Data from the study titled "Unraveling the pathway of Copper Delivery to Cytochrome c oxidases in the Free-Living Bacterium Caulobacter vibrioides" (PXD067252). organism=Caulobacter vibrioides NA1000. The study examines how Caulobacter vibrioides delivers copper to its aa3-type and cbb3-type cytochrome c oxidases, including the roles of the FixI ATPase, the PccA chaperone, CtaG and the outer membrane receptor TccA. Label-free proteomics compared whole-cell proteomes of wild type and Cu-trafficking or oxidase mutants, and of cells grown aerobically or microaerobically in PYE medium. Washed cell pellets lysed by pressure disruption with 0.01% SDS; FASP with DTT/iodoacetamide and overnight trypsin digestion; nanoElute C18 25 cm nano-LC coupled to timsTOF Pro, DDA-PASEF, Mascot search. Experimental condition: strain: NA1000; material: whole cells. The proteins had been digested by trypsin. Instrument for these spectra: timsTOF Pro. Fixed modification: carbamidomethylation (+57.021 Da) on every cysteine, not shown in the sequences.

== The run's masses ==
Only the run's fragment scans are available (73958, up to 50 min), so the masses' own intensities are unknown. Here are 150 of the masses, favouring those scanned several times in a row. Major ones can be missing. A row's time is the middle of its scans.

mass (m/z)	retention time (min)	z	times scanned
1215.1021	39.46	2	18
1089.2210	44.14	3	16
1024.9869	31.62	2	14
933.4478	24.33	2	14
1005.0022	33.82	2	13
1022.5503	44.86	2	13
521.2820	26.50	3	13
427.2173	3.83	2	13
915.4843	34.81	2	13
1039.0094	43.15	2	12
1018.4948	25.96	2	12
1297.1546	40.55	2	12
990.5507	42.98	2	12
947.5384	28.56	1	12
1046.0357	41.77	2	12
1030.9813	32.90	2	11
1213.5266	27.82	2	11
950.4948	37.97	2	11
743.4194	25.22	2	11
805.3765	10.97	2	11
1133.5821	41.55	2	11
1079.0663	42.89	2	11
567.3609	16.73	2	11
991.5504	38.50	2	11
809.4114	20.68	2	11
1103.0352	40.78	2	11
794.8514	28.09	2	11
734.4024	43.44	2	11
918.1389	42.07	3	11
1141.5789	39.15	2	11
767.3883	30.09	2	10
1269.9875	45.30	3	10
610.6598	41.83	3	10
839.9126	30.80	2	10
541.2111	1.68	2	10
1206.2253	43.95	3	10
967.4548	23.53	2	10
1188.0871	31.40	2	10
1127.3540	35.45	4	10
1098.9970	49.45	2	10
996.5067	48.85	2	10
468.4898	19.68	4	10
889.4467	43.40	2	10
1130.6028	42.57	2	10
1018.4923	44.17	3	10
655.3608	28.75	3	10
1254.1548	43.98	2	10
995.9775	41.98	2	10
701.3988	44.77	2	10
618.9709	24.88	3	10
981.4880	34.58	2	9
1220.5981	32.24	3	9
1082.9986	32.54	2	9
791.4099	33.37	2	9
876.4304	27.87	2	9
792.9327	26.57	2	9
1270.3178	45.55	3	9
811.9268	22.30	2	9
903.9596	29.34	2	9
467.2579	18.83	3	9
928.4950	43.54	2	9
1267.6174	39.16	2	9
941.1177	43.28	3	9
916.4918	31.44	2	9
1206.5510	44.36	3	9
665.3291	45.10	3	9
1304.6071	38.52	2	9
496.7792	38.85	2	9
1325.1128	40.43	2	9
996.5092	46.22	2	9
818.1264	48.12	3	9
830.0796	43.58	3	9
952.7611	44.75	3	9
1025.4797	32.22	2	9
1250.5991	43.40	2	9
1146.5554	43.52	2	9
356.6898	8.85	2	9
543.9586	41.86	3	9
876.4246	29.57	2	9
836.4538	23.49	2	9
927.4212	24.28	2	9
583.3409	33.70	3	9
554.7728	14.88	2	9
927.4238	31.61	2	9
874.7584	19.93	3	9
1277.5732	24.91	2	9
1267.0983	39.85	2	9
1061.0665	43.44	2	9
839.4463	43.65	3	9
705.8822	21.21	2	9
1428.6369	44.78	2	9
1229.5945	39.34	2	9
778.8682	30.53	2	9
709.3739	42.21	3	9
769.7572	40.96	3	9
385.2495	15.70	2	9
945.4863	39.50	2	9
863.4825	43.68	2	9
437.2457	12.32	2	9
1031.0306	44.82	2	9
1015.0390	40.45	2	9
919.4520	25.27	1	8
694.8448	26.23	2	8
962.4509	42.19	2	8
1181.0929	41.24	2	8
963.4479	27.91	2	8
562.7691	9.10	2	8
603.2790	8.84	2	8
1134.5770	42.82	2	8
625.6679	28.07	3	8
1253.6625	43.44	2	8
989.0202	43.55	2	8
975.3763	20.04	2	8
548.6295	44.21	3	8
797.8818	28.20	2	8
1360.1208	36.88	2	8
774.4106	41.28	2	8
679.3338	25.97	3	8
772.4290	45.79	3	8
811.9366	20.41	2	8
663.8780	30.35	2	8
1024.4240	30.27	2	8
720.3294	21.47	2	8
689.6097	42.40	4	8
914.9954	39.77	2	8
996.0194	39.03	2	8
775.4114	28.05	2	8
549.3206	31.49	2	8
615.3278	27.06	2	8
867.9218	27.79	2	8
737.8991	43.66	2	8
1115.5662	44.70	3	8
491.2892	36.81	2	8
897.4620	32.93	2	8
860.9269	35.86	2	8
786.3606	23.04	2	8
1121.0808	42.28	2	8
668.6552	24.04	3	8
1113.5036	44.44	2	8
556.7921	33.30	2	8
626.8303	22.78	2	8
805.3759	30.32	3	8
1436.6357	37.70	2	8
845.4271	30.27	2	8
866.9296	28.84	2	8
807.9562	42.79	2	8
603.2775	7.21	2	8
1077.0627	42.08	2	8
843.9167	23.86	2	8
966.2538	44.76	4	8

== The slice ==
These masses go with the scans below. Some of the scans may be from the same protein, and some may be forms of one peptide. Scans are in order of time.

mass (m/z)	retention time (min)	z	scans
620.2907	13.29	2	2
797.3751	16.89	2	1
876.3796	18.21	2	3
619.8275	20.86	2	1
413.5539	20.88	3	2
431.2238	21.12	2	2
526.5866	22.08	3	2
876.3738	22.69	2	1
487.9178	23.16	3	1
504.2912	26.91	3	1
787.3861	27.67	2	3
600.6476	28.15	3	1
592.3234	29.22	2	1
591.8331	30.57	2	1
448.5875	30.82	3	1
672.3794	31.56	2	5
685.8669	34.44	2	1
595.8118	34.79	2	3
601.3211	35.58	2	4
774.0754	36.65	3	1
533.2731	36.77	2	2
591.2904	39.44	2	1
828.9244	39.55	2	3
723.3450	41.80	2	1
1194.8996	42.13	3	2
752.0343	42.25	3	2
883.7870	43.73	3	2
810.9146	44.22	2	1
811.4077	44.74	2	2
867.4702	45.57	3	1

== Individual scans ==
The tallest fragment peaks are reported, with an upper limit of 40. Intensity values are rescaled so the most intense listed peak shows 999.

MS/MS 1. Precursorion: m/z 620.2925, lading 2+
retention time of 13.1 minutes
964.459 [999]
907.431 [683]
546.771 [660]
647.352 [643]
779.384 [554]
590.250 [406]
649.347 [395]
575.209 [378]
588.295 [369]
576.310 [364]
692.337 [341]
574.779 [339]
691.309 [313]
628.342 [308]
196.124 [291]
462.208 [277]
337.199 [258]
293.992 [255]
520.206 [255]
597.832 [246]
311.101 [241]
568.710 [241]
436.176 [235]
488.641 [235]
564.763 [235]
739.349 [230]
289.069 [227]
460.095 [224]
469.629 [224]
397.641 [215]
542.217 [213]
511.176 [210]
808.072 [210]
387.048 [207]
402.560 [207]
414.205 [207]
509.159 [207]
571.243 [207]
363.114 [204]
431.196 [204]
Possible peptides:
#1 M(+15.99)KGEMASGGVTR, 0.99
Protein: DNA mismatch repair protein MutL (mutL, B8H173)
Matched peaks:
mz,ion
462.208,b4+
546.771,y11++
576.310,y6+
588.295,precursor-CH4SO++
647.352,y7+
907.431,y9+
964.459,y10+

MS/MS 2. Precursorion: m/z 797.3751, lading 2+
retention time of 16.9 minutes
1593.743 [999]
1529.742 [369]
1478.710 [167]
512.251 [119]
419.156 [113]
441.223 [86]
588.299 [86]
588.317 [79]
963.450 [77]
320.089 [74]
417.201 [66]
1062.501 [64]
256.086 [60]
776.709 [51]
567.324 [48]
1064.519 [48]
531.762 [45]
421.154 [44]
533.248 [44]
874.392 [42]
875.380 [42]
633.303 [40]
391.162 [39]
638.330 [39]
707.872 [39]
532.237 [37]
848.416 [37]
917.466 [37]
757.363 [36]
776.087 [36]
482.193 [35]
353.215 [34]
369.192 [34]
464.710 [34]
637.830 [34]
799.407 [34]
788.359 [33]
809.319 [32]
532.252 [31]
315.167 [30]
Possible peptides:
#1 DGM(+15.99)VIVDQHAAHER, 0.99
Protein: DNA mismatch repair protein MutL (mutL, B8H173)
Matched peaks:
mz,ion
320.089,b3+
391.162,a4+
419.156,b4+
441.223,y3+
512.251,y4+
531.762,y9++
532.237,b5+
588.299,y10++
637.830,y11++
638.330,y11++ isotope
788.359,precursor-H2O++
848.416,y7+
874.392,b8+
963.450,y8+
1062.501,y9+
1478.710,y13+
1593.743,precursor+

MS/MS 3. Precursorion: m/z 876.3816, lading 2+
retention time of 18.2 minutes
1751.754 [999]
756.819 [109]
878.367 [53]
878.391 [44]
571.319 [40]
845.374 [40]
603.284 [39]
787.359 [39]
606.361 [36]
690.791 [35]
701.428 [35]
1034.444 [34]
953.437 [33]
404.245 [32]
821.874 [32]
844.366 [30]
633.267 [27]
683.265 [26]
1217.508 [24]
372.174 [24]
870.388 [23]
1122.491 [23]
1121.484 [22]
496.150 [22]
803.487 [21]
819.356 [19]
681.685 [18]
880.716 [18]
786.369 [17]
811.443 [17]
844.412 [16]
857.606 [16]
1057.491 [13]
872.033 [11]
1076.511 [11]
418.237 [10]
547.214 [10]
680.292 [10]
Possible peptides:
#1 LEEVCSTM(+15.99)ACHGSVR, 0.90
Protein: DNA mismatch repair protein MutL (mutL, B8H173)
Matched peaks:
mz,ion
372.174,b3+
418.237,y4+
690.791,y12++
786.369,y7+
819.356,b7+
1034.444,y9+
1121.484,y10+
1122.491,y10+ isotope
1217.508,y11-CH4SO+

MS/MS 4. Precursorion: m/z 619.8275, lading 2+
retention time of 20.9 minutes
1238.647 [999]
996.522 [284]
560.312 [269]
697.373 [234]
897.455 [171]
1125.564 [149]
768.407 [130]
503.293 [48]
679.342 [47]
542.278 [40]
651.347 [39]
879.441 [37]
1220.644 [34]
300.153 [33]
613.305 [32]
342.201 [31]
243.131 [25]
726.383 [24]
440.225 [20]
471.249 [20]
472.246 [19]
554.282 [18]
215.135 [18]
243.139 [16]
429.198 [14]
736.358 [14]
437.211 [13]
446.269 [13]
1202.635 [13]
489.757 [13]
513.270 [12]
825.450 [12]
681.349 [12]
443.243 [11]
Possible peptides:
#1 IEVEAHGGGLTR, 0.99
Protein: DNA mismatch repair protein MutL (mutL, B8H173)
Matched peaks:
mz,ion
215.135,a2+
243.131,b2+
300.153,internal VEA
342.201,b3+
429.198,internal EVEA
437.211,internal VEAH
440.225,y9-H2O++
446.269,y4+
471.249,b4+
489.757,y10-H2O++
503.293,y5+
542.278,b5+
554.282,y11-H2O++
560.312,y6+
651.347,a6+
679.342,b6+
697.373,y7+
736.358,b7+
768.407,y8+
879.441,y9-H2O+
897.455,y9+
996.522,y10+
1125.564,y11+
1238.647,precursor+

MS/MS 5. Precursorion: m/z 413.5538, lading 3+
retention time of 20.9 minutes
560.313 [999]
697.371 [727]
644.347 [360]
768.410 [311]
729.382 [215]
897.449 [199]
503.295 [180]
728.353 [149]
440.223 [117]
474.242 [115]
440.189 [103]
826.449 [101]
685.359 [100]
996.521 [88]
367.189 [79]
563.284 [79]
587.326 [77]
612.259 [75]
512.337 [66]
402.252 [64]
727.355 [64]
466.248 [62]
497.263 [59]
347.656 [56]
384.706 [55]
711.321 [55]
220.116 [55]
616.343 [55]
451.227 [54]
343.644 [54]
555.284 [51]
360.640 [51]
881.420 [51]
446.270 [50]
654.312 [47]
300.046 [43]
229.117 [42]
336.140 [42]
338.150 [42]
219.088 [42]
Same neutral mass as scan 4, at another charge and at about the same time. The peaks in common include that scan's y4+, y5+, y6+, y7+, y8+, y9+ and y10+.
Possible peptides:
#1 IEVEAHGGGLTR, 0.99
Protein: DNA mismatch repair protein MutL (mutL, B8H173)
Matched peaks:
mz,ion
229.117,internal EV
384.706,y8++
440.223,y9-H2O++
446.270,y4+
503.295,y5+
560.313,y6+
563.284,y11++
697.371,y7+
768.410,y8+
897.449,y9+
996.521,y10+

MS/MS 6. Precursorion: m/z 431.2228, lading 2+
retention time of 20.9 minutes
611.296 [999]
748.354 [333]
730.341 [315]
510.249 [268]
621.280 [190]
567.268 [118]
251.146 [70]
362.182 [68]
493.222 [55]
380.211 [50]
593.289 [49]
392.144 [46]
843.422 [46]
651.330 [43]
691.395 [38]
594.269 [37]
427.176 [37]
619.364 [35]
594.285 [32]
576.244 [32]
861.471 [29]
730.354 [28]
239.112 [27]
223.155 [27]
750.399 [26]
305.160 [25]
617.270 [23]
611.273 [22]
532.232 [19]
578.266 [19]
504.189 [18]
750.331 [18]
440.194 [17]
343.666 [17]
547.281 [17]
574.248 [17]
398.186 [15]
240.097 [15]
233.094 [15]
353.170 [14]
Possible peptides:
#1 IHTMGFR, 0.98
Protein: DNA mismatch repair protein MutL (mutL, B8H173)
Matched peaks:
mz,ion
223.155,a2+
233.094,internal TM
239.112,internal HT
251.146,b2+
305.160,y2-NH3+
362.182,y3-NH3+
427.176,internal HTMG
493.222,y4-NH3+
510.249,y4+
593.289,y5-H2O+
594.269,y5-NH3+
611.296,y5+
730.341,y6-H2O+
748.354,y6+

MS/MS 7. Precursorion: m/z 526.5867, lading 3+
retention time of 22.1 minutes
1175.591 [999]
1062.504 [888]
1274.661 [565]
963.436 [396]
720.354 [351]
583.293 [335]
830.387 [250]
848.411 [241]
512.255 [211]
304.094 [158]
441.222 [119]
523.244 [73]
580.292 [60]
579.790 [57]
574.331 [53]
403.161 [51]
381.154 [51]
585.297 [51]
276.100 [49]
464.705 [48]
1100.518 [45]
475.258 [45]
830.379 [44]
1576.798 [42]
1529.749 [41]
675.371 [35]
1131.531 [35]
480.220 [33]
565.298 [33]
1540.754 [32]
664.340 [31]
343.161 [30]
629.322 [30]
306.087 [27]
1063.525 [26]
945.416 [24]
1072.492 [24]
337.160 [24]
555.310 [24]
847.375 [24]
Relative to scan 2, this peptide measures about 16.00 Da lighter. Recurring here: that scan's y3+, y4+, y7+, y8+ and y9+. Moved by the same mass: scan 2's b3+ to 304.094, b4+ to 403.161.
Possible peptides:
#1 DGMVIVDQHAAHER, 0.99
Protein: DNA mismatch repair protein MutL (mutL, B8H173)
Matched peaks:
mz,ion
276.100,a3+
304.094,b3+
337.160,internal QHA
343.161,internal VDQ
403.161,b4+
441.222,y3+
480.220,internal VDQH
512.255,y4+
523.244,y9-NH3++
579.790,y10-NH3++
580.292,y10-NH3++ isotope
583.293,y5+
629.322,y11-NH3++
720.354,y6+
830.387,y7-H2O+
848.411,y7+
945.416,y8-H2O+
963.436,y8+
1062.504,y9+
1175.591,y10+
1274.661,y11+

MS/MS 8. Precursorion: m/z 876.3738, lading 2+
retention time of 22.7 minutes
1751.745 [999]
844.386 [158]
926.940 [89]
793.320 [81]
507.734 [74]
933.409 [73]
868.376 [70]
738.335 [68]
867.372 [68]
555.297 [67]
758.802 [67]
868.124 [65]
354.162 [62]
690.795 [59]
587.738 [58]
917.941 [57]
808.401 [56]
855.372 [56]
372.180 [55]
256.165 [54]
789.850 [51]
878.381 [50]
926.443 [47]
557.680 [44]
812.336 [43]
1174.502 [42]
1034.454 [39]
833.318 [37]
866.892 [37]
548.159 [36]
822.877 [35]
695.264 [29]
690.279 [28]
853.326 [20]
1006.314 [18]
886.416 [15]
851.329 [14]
The same precursor as scan 3, but 4 min later. Recurring here: that scan's b3+, y9+ and y12++.
Possible peptides:
#1 LEEVCSTM(+15.99)ACHGSVR, 0.90
Protein: DNA mismatch repair protein MutL (mutL, B8H173)
Matched peaks:
mz,ion
354.162,b3-H2O+
372.180,b3+
555.297,y5+
690.795,y12++
844.386,precursor-CH4SO++
867.372,precursor-H2O++
933.409,y8+
1034.454,y9+

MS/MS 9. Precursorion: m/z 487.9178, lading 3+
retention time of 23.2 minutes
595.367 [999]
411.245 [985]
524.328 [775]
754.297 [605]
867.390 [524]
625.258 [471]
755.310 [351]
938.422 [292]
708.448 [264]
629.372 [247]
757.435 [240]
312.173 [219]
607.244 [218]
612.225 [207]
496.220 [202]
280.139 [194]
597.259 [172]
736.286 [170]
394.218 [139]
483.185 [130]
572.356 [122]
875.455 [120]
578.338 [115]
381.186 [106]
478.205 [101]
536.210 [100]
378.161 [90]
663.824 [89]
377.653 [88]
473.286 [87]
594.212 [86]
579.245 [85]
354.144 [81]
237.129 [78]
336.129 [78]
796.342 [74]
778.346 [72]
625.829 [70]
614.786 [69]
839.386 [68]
Possible peptides:
#1 AAHTDEELAIVHR, 0.99
Protein: Tetratricopeptide repeat protein (CCNA_00415, A0A0H3C4J4)
Matched peaks:
mz,ion
280.139,b3+
312.173,y2+
377.653,b7++
381.186,b4+
394.218,y3-NH3+
411.245,y3+
478.205,b5-H2O+
483.185,internal HTDE
496.220,b5+
524.328,y4+
578.338,y5-NH3+
595.367,y5+
597.259,a6+
607.244,b6-H2O+
625.258,b6+
708.448,y6+
736.286,b7-H2O+
754.297,b7+
839.386,a8+
867.390,b8+
938.422,b9+

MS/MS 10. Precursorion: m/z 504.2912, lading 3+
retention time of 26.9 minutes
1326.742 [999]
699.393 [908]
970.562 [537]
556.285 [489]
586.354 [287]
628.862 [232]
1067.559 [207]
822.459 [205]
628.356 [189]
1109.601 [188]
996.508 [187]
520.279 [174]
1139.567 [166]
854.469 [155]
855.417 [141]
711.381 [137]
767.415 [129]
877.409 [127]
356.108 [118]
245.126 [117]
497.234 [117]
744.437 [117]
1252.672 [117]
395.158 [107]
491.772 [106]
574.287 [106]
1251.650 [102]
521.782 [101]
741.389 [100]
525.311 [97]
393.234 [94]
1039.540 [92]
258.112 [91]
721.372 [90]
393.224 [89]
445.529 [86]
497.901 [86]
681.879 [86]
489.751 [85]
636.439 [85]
Possible peptides:
#1 IAAGEVVERPASAIK, 0.90
Protein: DNA mismatch repair protein MutL (mutL, B8H173)
Matched peaks:
mz,ion
586.354,y6+
628.356,y12++
628.862,y12++ isotope
699.393,y14++
854.469,y8-NH3+
970.562,y9+
1251.650,b13+
1326.742,y13+

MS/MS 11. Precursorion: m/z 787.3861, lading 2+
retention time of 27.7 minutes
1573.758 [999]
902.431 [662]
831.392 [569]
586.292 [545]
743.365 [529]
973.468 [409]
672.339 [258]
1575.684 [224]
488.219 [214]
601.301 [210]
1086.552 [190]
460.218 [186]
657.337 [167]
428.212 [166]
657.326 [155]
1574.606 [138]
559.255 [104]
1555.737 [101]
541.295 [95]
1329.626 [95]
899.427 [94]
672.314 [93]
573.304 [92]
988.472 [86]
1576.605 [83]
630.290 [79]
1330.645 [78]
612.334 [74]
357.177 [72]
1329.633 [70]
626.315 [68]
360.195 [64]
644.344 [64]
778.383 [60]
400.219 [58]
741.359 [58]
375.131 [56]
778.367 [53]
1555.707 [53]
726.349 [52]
Possible peptides:
#1 LMGGELAASSAPEGGAR, 0.99
Protein: histidine kinase (CCNA_01777, A0A0H3C7D7)
Matched peaks:
mz,ion
357.177,internal GGEL
360.195,y4+
375.131,internal MGGE
460.218,a5+
488.219,b5+
573.304,a6+
586.292,y6+
601.301,b6+
644.344,a7+
657.337,y7+
672.339,b7+
726.349,y8-H2O+
743.365,b8+
778.383,precursor-H2O++
831.392,y9+
899.427,b10-H2O+
902.431,y10+
973.468,y11+
988.472,b11+
1086.552,y12+
1329.633,y15+
1330.645,y15+ isotope
1573.758,precursor+

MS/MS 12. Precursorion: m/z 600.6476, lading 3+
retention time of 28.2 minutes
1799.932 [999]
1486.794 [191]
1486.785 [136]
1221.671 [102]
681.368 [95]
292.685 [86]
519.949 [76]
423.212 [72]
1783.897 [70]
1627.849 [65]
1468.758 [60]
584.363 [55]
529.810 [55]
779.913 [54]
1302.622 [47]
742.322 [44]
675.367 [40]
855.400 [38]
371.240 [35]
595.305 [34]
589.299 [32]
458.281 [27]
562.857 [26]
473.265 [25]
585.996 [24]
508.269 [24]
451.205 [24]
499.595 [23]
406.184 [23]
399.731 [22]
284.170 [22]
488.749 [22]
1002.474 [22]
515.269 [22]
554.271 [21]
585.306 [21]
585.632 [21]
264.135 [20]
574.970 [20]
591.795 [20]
Possible peptides:
#1 GNAAHQYLFVN(+0.98)GRPVR, 0.98
Protein: DNA mismatch repair protein MutL (mutL, B8H173)
Matched peaks:
mz,ion
284.170,y5-NH3++
292.685,y5++
371.240,y3+
399.731,y7++
423.212,a5+
451.205,b5+
473.265,y8++
519.949,y13+++
529.810,y9++
584.363,y5+
675.367,y11++
742.322,b7+
855.400,b8+
1002.474,b9+
1221.671,y10+
1486.794,y12+
1799.932,precursor+

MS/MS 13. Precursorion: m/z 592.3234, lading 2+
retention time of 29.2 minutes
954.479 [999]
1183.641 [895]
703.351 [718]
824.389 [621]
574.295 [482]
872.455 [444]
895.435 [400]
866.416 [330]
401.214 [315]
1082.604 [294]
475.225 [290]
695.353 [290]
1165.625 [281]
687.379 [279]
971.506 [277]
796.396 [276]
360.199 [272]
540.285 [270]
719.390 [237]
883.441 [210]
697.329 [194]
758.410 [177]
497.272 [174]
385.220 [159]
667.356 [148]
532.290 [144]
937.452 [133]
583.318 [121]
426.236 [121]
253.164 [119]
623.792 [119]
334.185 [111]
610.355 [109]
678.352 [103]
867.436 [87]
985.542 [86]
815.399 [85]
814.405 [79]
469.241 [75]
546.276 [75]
Possible peptides:
#1 TPINAIVN(+0.98)GAGR, 0.99
Protein: histidine kinase (CCNA_01777, A0A0H3C7D7)
Matched peaks:
mz,ion
360.199,y4+
426.236,b4+
475.225,y5+
497.272,b5+
574.295,y6+
583.318,precursor-H2O++
610.355,b6+
687.379,y7+
758.410,y8+
872.455,y9+
985.542,y10+
1082.604,y11+
1183.641,precursor+

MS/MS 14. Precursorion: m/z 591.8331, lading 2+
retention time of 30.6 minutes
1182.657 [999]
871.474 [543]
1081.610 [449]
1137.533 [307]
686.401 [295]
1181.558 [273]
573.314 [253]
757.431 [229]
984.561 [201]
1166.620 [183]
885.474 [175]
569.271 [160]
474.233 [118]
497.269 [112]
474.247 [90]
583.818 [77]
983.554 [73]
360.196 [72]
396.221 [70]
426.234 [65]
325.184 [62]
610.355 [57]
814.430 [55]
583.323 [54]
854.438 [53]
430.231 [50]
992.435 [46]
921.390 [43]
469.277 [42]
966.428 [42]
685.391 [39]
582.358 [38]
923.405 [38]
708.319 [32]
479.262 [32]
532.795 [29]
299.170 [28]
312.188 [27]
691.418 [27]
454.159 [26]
Compared with scan 13, the neutral mass is about 0.98 Da lighter. Shared peaks include scan 13's b4+, b5+, b6+ and y4+. Moved by the same mass: scan 13's y5+ to 474.247, y6+ to 573.314, y7+ to 686.401, y8+ to 757.431, y9+ to 871.474.
Possible peptides:
#1 TPINAIVNGAGR, 0.99
Protein: histidine kinase (CCNA_01777, A0A0H3C7D7)
Matched peaks:
mz,ion
299.170,internal INA
312.188,b3+
325.184,internal PIN
360.196,y4+
396.221,internal PINA
426.234,b4+
469.277,a5+
474.247,y5+
479.262,b5-H2O+
497.269,b5+
532.795,y11-NH3++
573.314,y6+
582.358,a6+
583.323,precursor-NH3++
610.355,b6+
686.401,y7+
691.418,b7-H2O+
757.431,y8+
854.438,y9-NH3+
871.474,y9+
984.561,y10+
1081.610,y11+
1182.657,precursor+

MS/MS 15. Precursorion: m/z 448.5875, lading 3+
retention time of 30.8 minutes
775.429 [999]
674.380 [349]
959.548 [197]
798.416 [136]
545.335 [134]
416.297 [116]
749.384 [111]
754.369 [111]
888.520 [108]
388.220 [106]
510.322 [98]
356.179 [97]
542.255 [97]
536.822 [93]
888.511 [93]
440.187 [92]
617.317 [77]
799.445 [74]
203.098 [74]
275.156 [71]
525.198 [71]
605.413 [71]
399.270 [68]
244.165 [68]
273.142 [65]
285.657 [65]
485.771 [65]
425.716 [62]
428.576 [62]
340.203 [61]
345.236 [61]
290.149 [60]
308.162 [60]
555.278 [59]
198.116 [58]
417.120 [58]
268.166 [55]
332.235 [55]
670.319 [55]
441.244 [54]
Possible peptides:
#1 AEALAITEEIKR, 0.99
Protein: DNA mismatch repair protein MutL (mutL, B8H173)
Matched peaks:
mz,ion
388.220,y6++
399.270,y3-NH3+
416.297,y3+
536.822,y9++
545.335,y4+
674.380,y5+
775.429,y6+
888.511,y7+
959.548,y8+

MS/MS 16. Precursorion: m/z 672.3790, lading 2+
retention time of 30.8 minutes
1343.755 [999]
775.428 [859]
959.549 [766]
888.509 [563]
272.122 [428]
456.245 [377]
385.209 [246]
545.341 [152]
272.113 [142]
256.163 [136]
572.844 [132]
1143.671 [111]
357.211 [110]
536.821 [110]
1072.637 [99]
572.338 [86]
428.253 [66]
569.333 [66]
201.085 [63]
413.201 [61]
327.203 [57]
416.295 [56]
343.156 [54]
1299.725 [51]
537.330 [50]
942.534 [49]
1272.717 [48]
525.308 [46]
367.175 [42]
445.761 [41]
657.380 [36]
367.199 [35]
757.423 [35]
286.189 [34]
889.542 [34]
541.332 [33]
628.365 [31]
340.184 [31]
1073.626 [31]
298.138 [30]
Same neutral mass as scan 15, in a different charge state and at about the same time. Recurring here: that scan's y3+, y4+, y6+, y7+, y8+ and y9++.
Possible peptides:
#1 AEALAITEEIKR, 0.99
Protein: DNA mismatch repair protein MutL (mutL, B8H173)
Matched peaks:
mz,ion
201.085,b2+
256.163,internal ALA
272.122,b3+
286.189,y2-NH3+
357.211,a4+
367.199,b4-H2O+
385.209,b4+
416.295,y3+
456.245,b5+
536.821,y9++
541.332,a6+
545.341,y4+
569.333,b6+
572.338,y10++
757.423,y6-H2O+
775.428,y6+
888.509,y7+
942.534,y8-NH3+
959.549,y8+
1072.637,y9+
1143.671,y10+
1272.717,y11+
1343.755,precursor+

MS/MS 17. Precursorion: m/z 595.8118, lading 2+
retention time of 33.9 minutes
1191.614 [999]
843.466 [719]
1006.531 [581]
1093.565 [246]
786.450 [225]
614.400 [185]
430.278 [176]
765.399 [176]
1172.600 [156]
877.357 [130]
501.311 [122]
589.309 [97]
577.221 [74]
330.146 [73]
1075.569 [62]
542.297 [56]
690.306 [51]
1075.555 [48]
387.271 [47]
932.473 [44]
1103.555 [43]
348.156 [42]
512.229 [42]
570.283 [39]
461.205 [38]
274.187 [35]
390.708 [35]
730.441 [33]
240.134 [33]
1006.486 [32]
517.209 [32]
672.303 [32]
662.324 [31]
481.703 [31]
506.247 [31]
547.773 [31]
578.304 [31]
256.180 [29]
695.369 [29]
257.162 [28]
Possible peptides:
#1 PSYGGDLAGVVR, 0.99
Protein: DNA mismatch repair protein MutL (mutL, B8H173)
Matched peaks:
mz,ion
257.162,y2-NH3+
274.187,y2+
330.146,b3-H2O+
348.156,b3+
430.278,y4+
501.311,y5+
577.221,b6+
614.400,y6+
672.303,b7-H2O+
690.306,b7+
786.450,y8+
843.466,y9+
1006.531,y10+
1075.555,y11-H2O+
1093.565,y11+

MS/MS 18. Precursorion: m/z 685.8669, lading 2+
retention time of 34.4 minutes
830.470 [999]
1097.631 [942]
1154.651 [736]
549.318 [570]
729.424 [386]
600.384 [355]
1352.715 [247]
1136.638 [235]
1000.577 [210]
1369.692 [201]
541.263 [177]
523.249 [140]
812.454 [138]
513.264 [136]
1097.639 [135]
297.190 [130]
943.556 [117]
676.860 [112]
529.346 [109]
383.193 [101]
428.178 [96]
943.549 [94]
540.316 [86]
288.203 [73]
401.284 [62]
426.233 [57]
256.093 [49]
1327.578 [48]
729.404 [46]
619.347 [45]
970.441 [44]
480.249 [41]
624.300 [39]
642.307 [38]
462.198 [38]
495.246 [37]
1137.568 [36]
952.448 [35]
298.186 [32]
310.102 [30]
Possible peptides:
#1 DTGPGLTEAQIIR, 0.99
Protein: histidine kinase (CCNA_01777, A0A0H3C7D7)
Matched peaks:
mz,ion
256.093,b3-H2O+
288.203,y2+
401.284,y3+
428.178,b5+
513.264,a6+
523.249,b6-H2O+
529.346,y4+
540.316,y10-H2O++
541.263,b6+
549.318,y10++
600.384,y5+
619.347,y12-H2O++
624.300,b7-H2O+
642.307,b7+
676.860,precursor-H2O++
729.424,y6+
812.454,y7-H2O+
830.470,y7+
943.556,y8+
970.441,b10+
1000.577,y9+
1097.631,y10+
1136.638,y11-H2O+
1154.651,y11+

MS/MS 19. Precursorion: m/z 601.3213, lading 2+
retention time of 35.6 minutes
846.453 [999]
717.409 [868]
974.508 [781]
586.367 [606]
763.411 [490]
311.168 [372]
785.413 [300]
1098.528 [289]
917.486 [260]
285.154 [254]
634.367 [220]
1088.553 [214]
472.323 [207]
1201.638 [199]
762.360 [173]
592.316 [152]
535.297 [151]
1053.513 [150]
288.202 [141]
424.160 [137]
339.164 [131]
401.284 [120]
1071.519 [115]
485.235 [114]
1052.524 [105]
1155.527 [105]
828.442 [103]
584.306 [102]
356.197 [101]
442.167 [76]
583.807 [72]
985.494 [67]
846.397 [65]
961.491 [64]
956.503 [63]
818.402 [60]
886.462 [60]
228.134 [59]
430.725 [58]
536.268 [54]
Possible peptides:
#1 LNGAEMNALLR, 0.99
Protein: DNA mismatch repair protein MutL (mutL, B8H173)
Matched peaks:
mz,ion
228.134,b2+
285.154,b3+
288.202,y2+
339.164,b4-NH3+
356.197,b4+
401.284,y3+
472.323,y4+
485.235,b5+
536.268,y10-NH3++
586.367,y5+
592.316,precursor-H2O++
717.409,y6+
828.442,y7-H2O+
846.453,y7+
917.486,y8+
956.503,y9-H2O+
974.508,y9+
1071.519,y10-NH3+
1088.553,y10+
1201.638,precursor+

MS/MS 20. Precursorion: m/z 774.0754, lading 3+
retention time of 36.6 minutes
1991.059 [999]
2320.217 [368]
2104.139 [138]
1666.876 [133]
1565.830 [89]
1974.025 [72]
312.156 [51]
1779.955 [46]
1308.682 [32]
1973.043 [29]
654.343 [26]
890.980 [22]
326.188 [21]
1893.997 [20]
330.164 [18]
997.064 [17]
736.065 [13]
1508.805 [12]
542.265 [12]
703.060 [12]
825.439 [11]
Possible peptides:
#1 DTLPNLTGTVHAWRPQGSLTR, 0.90
Protein: NADH dehydrogenase (CCNA_01964, A0A0H3C8M7)
Matched peaks:
mz,ion
312.156,b3-H2O+
330.164,b3+
654.343,b6+
1308.682,y11+
1508.805,y13+
1565.830,y14+
1666.876,y15+
1779.955,y16+
1893.997,y17+
1973.043,y18-H2O+
1974.025,y18-NH3+
1991.059,y18+
2104.139,y19+
2320.217,precursor+

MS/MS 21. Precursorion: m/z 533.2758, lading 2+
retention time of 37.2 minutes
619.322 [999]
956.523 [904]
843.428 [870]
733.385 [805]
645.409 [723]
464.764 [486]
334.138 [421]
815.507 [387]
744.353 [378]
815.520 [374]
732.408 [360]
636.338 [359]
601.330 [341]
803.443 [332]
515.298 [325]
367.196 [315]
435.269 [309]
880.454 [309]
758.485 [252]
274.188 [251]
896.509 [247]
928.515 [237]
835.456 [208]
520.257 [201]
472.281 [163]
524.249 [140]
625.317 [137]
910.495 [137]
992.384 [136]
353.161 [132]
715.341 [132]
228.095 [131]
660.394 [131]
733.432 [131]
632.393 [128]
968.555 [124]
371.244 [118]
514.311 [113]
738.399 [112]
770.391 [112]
Possible peptides:
#1 FDAIVMDVR, 0.99
Protein: histidine kinase (CCNA_01777, A0A0H3C7D7)
Matched peaks:
mz,ion
274.188,y2+
334.138,b3+
520.257,y4+
619.322,y5+
732.408,y6+
803.443,y7+

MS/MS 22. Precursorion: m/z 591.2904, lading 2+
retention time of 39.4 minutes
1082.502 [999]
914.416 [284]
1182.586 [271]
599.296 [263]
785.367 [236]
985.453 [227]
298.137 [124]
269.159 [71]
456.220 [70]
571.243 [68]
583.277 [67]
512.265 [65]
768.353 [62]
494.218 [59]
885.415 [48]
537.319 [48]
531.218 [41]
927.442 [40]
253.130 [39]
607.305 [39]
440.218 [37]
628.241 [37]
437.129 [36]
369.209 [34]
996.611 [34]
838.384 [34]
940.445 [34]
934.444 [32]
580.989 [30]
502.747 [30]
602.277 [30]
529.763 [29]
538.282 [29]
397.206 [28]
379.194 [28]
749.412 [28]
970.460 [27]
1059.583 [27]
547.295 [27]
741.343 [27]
Possible peptides:
#1 VPAEWSGWLH, 0.99
Protein: NADH dehydrogenase (CCNA_01964, A0A0H3C8M7)
Matched peaks:
mz,ion
269.159,y2+
298.137,internal PAE
379.194,b4-H2O+
397.206,b4+
512.265,y4+
583.277,b5+
599.296,y5+
785.367,y6+
914.416,y7+
985.453,y8+
1082.502,y9+

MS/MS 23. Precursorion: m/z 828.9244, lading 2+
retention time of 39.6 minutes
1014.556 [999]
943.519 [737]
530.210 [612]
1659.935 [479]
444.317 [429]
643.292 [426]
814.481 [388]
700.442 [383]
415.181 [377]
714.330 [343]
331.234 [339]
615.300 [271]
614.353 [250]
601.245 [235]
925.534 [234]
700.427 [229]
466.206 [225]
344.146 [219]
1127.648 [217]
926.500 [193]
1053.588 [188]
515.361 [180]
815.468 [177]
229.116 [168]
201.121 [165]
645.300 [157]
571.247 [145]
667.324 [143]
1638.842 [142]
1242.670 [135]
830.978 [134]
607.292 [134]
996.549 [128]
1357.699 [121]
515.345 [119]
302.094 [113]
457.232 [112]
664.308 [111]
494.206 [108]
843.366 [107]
Possible peptides:
#1 DIADDLAENGQALALK, 0.99
Protein: DNA mismatch repair protein MutL (mutL, B8H173)
Matched peaks:
mz,ion
201.121,a2+
229.116,b2+
331.234,y3+
344.146,internal DDL
415.181,b4+
444.317,y4+
515.361,y5+
530.210,b5+
615.300,a6+
643.292,b6+
700.442,y7+
714.330,b7+
814.481,y8+
843.366,b8+
926.500,y9-NH3+
943.519,y9+
996.549,y10-H2O+
1014.556,y10+
1127.648,y11+
1242.670,y12+
1357.699,y13+

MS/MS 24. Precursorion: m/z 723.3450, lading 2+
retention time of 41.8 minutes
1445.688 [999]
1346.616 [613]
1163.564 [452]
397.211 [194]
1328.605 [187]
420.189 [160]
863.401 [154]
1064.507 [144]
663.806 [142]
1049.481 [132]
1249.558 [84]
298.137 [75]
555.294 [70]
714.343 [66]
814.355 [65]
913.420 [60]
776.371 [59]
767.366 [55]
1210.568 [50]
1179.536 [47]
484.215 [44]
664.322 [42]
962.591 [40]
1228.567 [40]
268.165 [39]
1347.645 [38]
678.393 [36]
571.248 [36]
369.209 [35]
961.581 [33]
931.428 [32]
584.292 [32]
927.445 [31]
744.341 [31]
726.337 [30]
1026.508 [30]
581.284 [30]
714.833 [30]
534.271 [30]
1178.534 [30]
Against scan 22, the neutral mass is about 264.11 Da heavier. Recurring here: scan 22's b4+. Moved by the same mass: that scan's y4+ to 776.371 (y6+ here), y5+ to 863.401 (y7+ here), y6+ to 1049.481 (y8+ here), y7+ to 1178.534 (y9+ here), y8+ to 1249.558 (y10+ here).
Possible peptides:
#1 VPAEWSGWLHYT, 0.99
Protein: NADH dehydrogenase (CCNA_01964, A0A0H3C8M7)
Matched peaks:
mz,ion
268.165,b3+
397.211,b4+
420.189,y3+
484.215,internal PAEW
571.248,internal PAEWS
663.806,b11++
714.343,precursor-H2O++
714.833,precursor-NH3++
776.371,y6+
863.401,y7+
913.420,b8+
1026.508,b9+
1049.481,y8+
1163.564,b10+
1178.534,y9+
1249.558,y10+
1328.605,y11-H2O+
1346.616,y11+
1445.688,precursor+

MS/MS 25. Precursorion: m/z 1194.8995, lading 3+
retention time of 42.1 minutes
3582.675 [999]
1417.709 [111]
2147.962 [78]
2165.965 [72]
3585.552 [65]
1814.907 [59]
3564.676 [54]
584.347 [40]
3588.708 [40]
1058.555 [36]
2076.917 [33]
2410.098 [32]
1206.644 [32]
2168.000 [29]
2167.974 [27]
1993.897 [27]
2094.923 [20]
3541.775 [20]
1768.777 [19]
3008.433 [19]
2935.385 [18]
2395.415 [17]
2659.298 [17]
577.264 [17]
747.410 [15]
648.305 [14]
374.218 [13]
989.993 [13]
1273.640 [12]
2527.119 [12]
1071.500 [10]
Possible peptides:
#1 EAYAAAAFEDRPPTDYPGATAPFDPVDYPLGAAR, 0.90
Protein: DNA mismatch repair protein MutL (mutL, B8H173)
Matched peaks:
mz,ion
374.218,y4+
577.264,b6+
584.347,y6+
648.305,b7+
747.410,y7+
1058.555,y10+
1417.709,y13+
1768.777,b16+
1814.907,y18+
1993.897,b19+
2076.917,b20-H2O+
2094.923,b20+
2147.962,b21-H2O+
2165.965,b21+
2410.098,b23+
2659.298,y25+
2935.385,y27+
3582.675,precursor+

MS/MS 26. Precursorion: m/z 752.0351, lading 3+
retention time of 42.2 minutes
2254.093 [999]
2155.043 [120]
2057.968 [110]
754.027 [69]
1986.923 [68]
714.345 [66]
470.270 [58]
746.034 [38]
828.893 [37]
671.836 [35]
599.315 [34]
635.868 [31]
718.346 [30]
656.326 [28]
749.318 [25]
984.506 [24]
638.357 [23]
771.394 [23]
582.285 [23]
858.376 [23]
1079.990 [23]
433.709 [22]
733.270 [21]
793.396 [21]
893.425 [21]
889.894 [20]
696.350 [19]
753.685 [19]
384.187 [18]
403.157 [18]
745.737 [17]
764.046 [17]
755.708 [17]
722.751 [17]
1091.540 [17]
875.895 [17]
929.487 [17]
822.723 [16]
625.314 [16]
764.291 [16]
Against scan 24, this peptide measures about 808.41 Da heavier. Shifted by that mass: that scan's y9+ to 1986.923 (y16+ here), y10+ to 2057.968 (y17+ here), y11+ to 2155.043 (y18+ here).
Possible peptides:
#1 VPAEWSGWLHYTLDEPPTR, 0.90
Protein: NADH dehydrogenase (CCNA_01964, A0A0H3C8M7)
Matched peaks:
mz,ion
470.270,y4+
582.285,b10++
599.315,y5+
714.345,y6+
746.034,precursor-H2O+++
1091.540,y9+
1986.923,y16+
2057.968,y17+
2155.043,y18+
2254.093,precursor+

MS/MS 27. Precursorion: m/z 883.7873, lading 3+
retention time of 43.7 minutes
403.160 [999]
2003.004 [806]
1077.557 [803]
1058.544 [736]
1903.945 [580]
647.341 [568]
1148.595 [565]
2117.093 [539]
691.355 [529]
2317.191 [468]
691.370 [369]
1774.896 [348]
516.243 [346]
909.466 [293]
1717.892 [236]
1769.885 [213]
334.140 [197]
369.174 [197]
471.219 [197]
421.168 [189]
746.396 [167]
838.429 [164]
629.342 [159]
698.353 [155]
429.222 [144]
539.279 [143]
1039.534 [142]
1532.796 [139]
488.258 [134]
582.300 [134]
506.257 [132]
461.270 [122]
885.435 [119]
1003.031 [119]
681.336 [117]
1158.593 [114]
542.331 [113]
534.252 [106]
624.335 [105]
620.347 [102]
Possible peptides:
#1 DAFSILVEGGQVGEVAPAAFPGPHGAR, 0.99
Protein: DNA mismatch repair protein MutL (mutL, B8H173)
Matched peaks:
mz,ion
334.140,b3+
403.160,b4-H2O+
421.168,b4+
506.257,a5+
516.243,b5-H2O+
534.252,b5+
539.279,y11++
624.335,y13++
647.341,b6+
691.370,y7+
746.396,b7+
838.429,y8+
909.466,y9+
1058.544,y22++
1077.557,y11+
1148.595,y12+
1158.593,y24++
1532.796,y16+
1717.892,y18+
1774.896,y19+
1903.945,y20+
2003.004,y21+

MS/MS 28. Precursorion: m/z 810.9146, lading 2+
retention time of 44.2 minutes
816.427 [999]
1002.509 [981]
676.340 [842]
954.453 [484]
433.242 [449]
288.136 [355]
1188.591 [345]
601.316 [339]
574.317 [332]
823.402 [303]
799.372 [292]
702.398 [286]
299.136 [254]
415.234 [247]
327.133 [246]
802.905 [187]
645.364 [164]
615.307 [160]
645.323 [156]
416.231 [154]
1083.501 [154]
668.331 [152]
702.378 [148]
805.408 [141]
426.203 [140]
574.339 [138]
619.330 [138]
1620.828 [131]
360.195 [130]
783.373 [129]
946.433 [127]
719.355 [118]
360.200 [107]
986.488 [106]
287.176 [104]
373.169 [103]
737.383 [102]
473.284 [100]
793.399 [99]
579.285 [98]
Possible peptides:
#1 AIFTWWNGATLGQR, 0.99
Protein: NADH dehydrogenase (CCNA_01964, A0A0H3C8M7)
Matched peaks:
mz,ion
288.136,internal TW
360.200,y3+
415.234,b4-H2O+
433.242,b4+
473.284,y4+
574.339,y5+
601.316,b5-H2O+
619.330,b5+
645.323,y11++
645.364,y6+
702.398,y7+
805.408,b6+
816.427,y8+
1002.509,y9+
1188.591,y10+
1620.828,precursor+
Likely interfering peptide: YYVLEMFPYPSGR (2+), giving b2+ 327.133, b3+ 426.203, y5+ 579.285, b5+ 668.331, y6+ 676.340, b6+ 799.372, b7+ 946.433, y8+ 954.453

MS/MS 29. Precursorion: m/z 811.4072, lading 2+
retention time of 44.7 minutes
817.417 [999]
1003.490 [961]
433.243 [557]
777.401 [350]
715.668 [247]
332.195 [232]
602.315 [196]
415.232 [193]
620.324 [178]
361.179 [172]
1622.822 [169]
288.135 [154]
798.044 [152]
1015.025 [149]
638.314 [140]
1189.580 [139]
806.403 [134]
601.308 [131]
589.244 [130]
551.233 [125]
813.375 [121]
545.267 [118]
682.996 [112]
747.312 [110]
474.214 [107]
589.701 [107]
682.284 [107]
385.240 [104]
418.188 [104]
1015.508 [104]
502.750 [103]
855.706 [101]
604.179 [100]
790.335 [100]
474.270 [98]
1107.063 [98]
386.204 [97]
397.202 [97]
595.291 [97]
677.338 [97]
Against scan 28, the neutral mass is about 0.99 Da heavier. Recurring here: scan 28's b4+. Shifted by that mass: that scan's y3+ to 361.179, y4+ to 474.270, y8+ to 817.417, y9+ to 1003.490, y10+ to 1189.580.
Possible peptides:
#1 AIFTWWNGATLGQ(+0.98)R, 0.85
Protein: NADH dehydrogenase (CCNA_01964, A0A0H3C8M7)
Matched peaks:
mz,ion
288.135,internal TW
332.195,b3+
361.179,y3+
415.232,b4-H2O+
433.243,b4+
474.214,internal TWW
474.270,y4+
595.291,y10++
601.308,b5-H2O+
817.417,y8+
1003.490,y9+
1189.580,y10+

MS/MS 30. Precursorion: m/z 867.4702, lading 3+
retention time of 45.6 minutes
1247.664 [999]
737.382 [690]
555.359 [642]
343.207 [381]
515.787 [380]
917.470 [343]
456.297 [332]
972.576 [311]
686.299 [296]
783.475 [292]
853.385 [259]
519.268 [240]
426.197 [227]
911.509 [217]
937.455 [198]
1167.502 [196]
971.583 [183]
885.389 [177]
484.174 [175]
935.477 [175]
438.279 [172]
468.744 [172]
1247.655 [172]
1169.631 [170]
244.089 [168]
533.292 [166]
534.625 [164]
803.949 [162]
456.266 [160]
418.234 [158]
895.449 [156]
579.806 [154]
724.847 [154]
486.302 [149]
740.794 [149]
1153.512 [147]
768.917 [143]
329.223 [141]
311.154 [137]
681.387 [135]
Possible peptides:
#1 LPTPAGAEPTIQALAEEQDLVLAPR, 0.90
Protein: histidine kinase (CCNA_01777, A0A0H3C7D7)
Matched peaks:
mz,ion
343.207,y3+
426.197,internal PAGAE
438.279,y4-H2O+
456.266,y8++
456.297,y4+
555.359,y5+
737.382,b8+
783.475,y7+
917.470,b10-H2O+
935.477,b10+
1169.631,y10+
1247.664,b13+

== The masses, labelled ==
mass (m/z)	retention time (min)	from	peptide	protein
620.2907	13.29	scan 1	M(+15.99)KGEMASGGVTR	mutL
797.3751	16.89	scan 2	DGM(+15.99)VIVDQHAAHER	mutL
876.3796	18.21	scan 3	LEEVCSTM(+15.99)ACHGSVR	mutL
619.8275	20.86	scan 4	IEVEAHGGGLTR	mutL
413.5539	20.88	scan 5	IEVEAHGGGLTR	mutL
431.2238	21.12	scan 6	IHTMGFR	mutL
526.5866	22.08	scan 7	DGMVIVDQHAAHER	mutL
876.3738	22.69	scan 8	LEEVCSTM(+15.99)ACHGSVR	mutL
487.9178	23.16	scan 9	AAHTDEELAIVHR	Tetratricopeptide repeat protein (A0A0H3C4J4)
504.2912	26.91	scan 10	IAAGEVVERPASAIK	mutL
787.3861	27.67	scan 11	LMGGELAASSAPEGGAR	histidine kinase (A0A0H3C7D7)
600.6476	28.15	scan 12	GNAAHQYLFVN(+0.98)GRPVR	mutL
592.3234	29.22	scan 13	TPINAIVN(+0.98)GAGR	histidine kinase (A0A0H3C7D7)
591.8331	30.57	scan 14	TPINAIVNGAGR	histidine kinase (A0A0H3C7D7)
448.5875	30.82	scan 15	AEALAITEEIKR	mutL
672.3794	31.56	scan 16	AEALAITEEIKR	mutL
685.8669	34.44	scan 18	DTGPGLTEAQIIR	histidine kinase (A0A0H3C7D7)
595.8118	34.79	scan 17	PSYGGDLAGVVR	mutL
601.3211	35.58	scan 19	LNGAEMNALLR	mutL
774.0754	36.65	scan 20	DTLPNLTGTVHAWRPQGSLTR	NADH dehydrogenase (A0A0H3C8M7)
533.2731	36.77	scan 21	FDAIVMDVR	histidine kinase (A0A0H3C7D7)
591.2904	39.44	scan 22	VPAEWSGWLH	NADH dehydrogenase (A0A0H3C8M7)
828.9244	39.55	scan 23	DIADDLAENGQALALK	mutL
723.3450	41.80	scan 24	VPAEWSGWLHYT	NADH dehydrogenase (A0A0H3C8M7)
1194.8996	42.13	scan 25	EAYAAAAFEDRPPTDYPGATAPFDPVDYPLGAAR	mutL
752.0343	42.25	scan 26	VPAEWSGWLHYTLDEPPTR	NADH dehydrogenase (A0A0H3C8M7)
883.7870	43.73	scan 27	DAFSILVEGGQVGEVAPAAFPGPHGAR	mutL
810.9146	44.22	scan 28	AIFTWWNGATLGQR	NADH dehydrogenase (A0A0H3C8M7)
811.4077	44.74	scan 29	AIFTWWNGATLGQ(+0.98)R	NADH dehydrogenase (A0A0H3C8M7)
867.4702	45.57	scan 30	LPTPAGAEPTIQALAEEQDLVLAPR	histidine kinase (A0A0H3C7D7)

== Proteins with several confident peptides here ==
- Scans 1, 2, 3, 4, 5, 6, 7, 8, 10, 12, 15, 16, 17, 19, 23, 25 and 27: 13 peptides of DNA mismatch repair protein MutL (mutL, B8H173). These scans cover residues 14-28, 42-53, 93-99, 123-149, 171-182, 254-269, 407-452, 466-479, 485-496, 557-572, 575-589 and 594-604 of its 637 residues.
- Scans 11, 13, 14, 18, 21 and 30: 5 peptides of histidine kinase (CCNA_01777, A0A0H3C7D7). These scans cover residues 217-228, 352-364, 396-412, 417-441 and 489-497 of its 560 residues.
- Scans 20, 22, 24, 26, 28 and 29: 5 peptides of NADH dehydrogenase (CCNA_01964, A0A0H3C8M7). These scans cover residues 4-17, 65-83 and 94-114 of its 131 residues.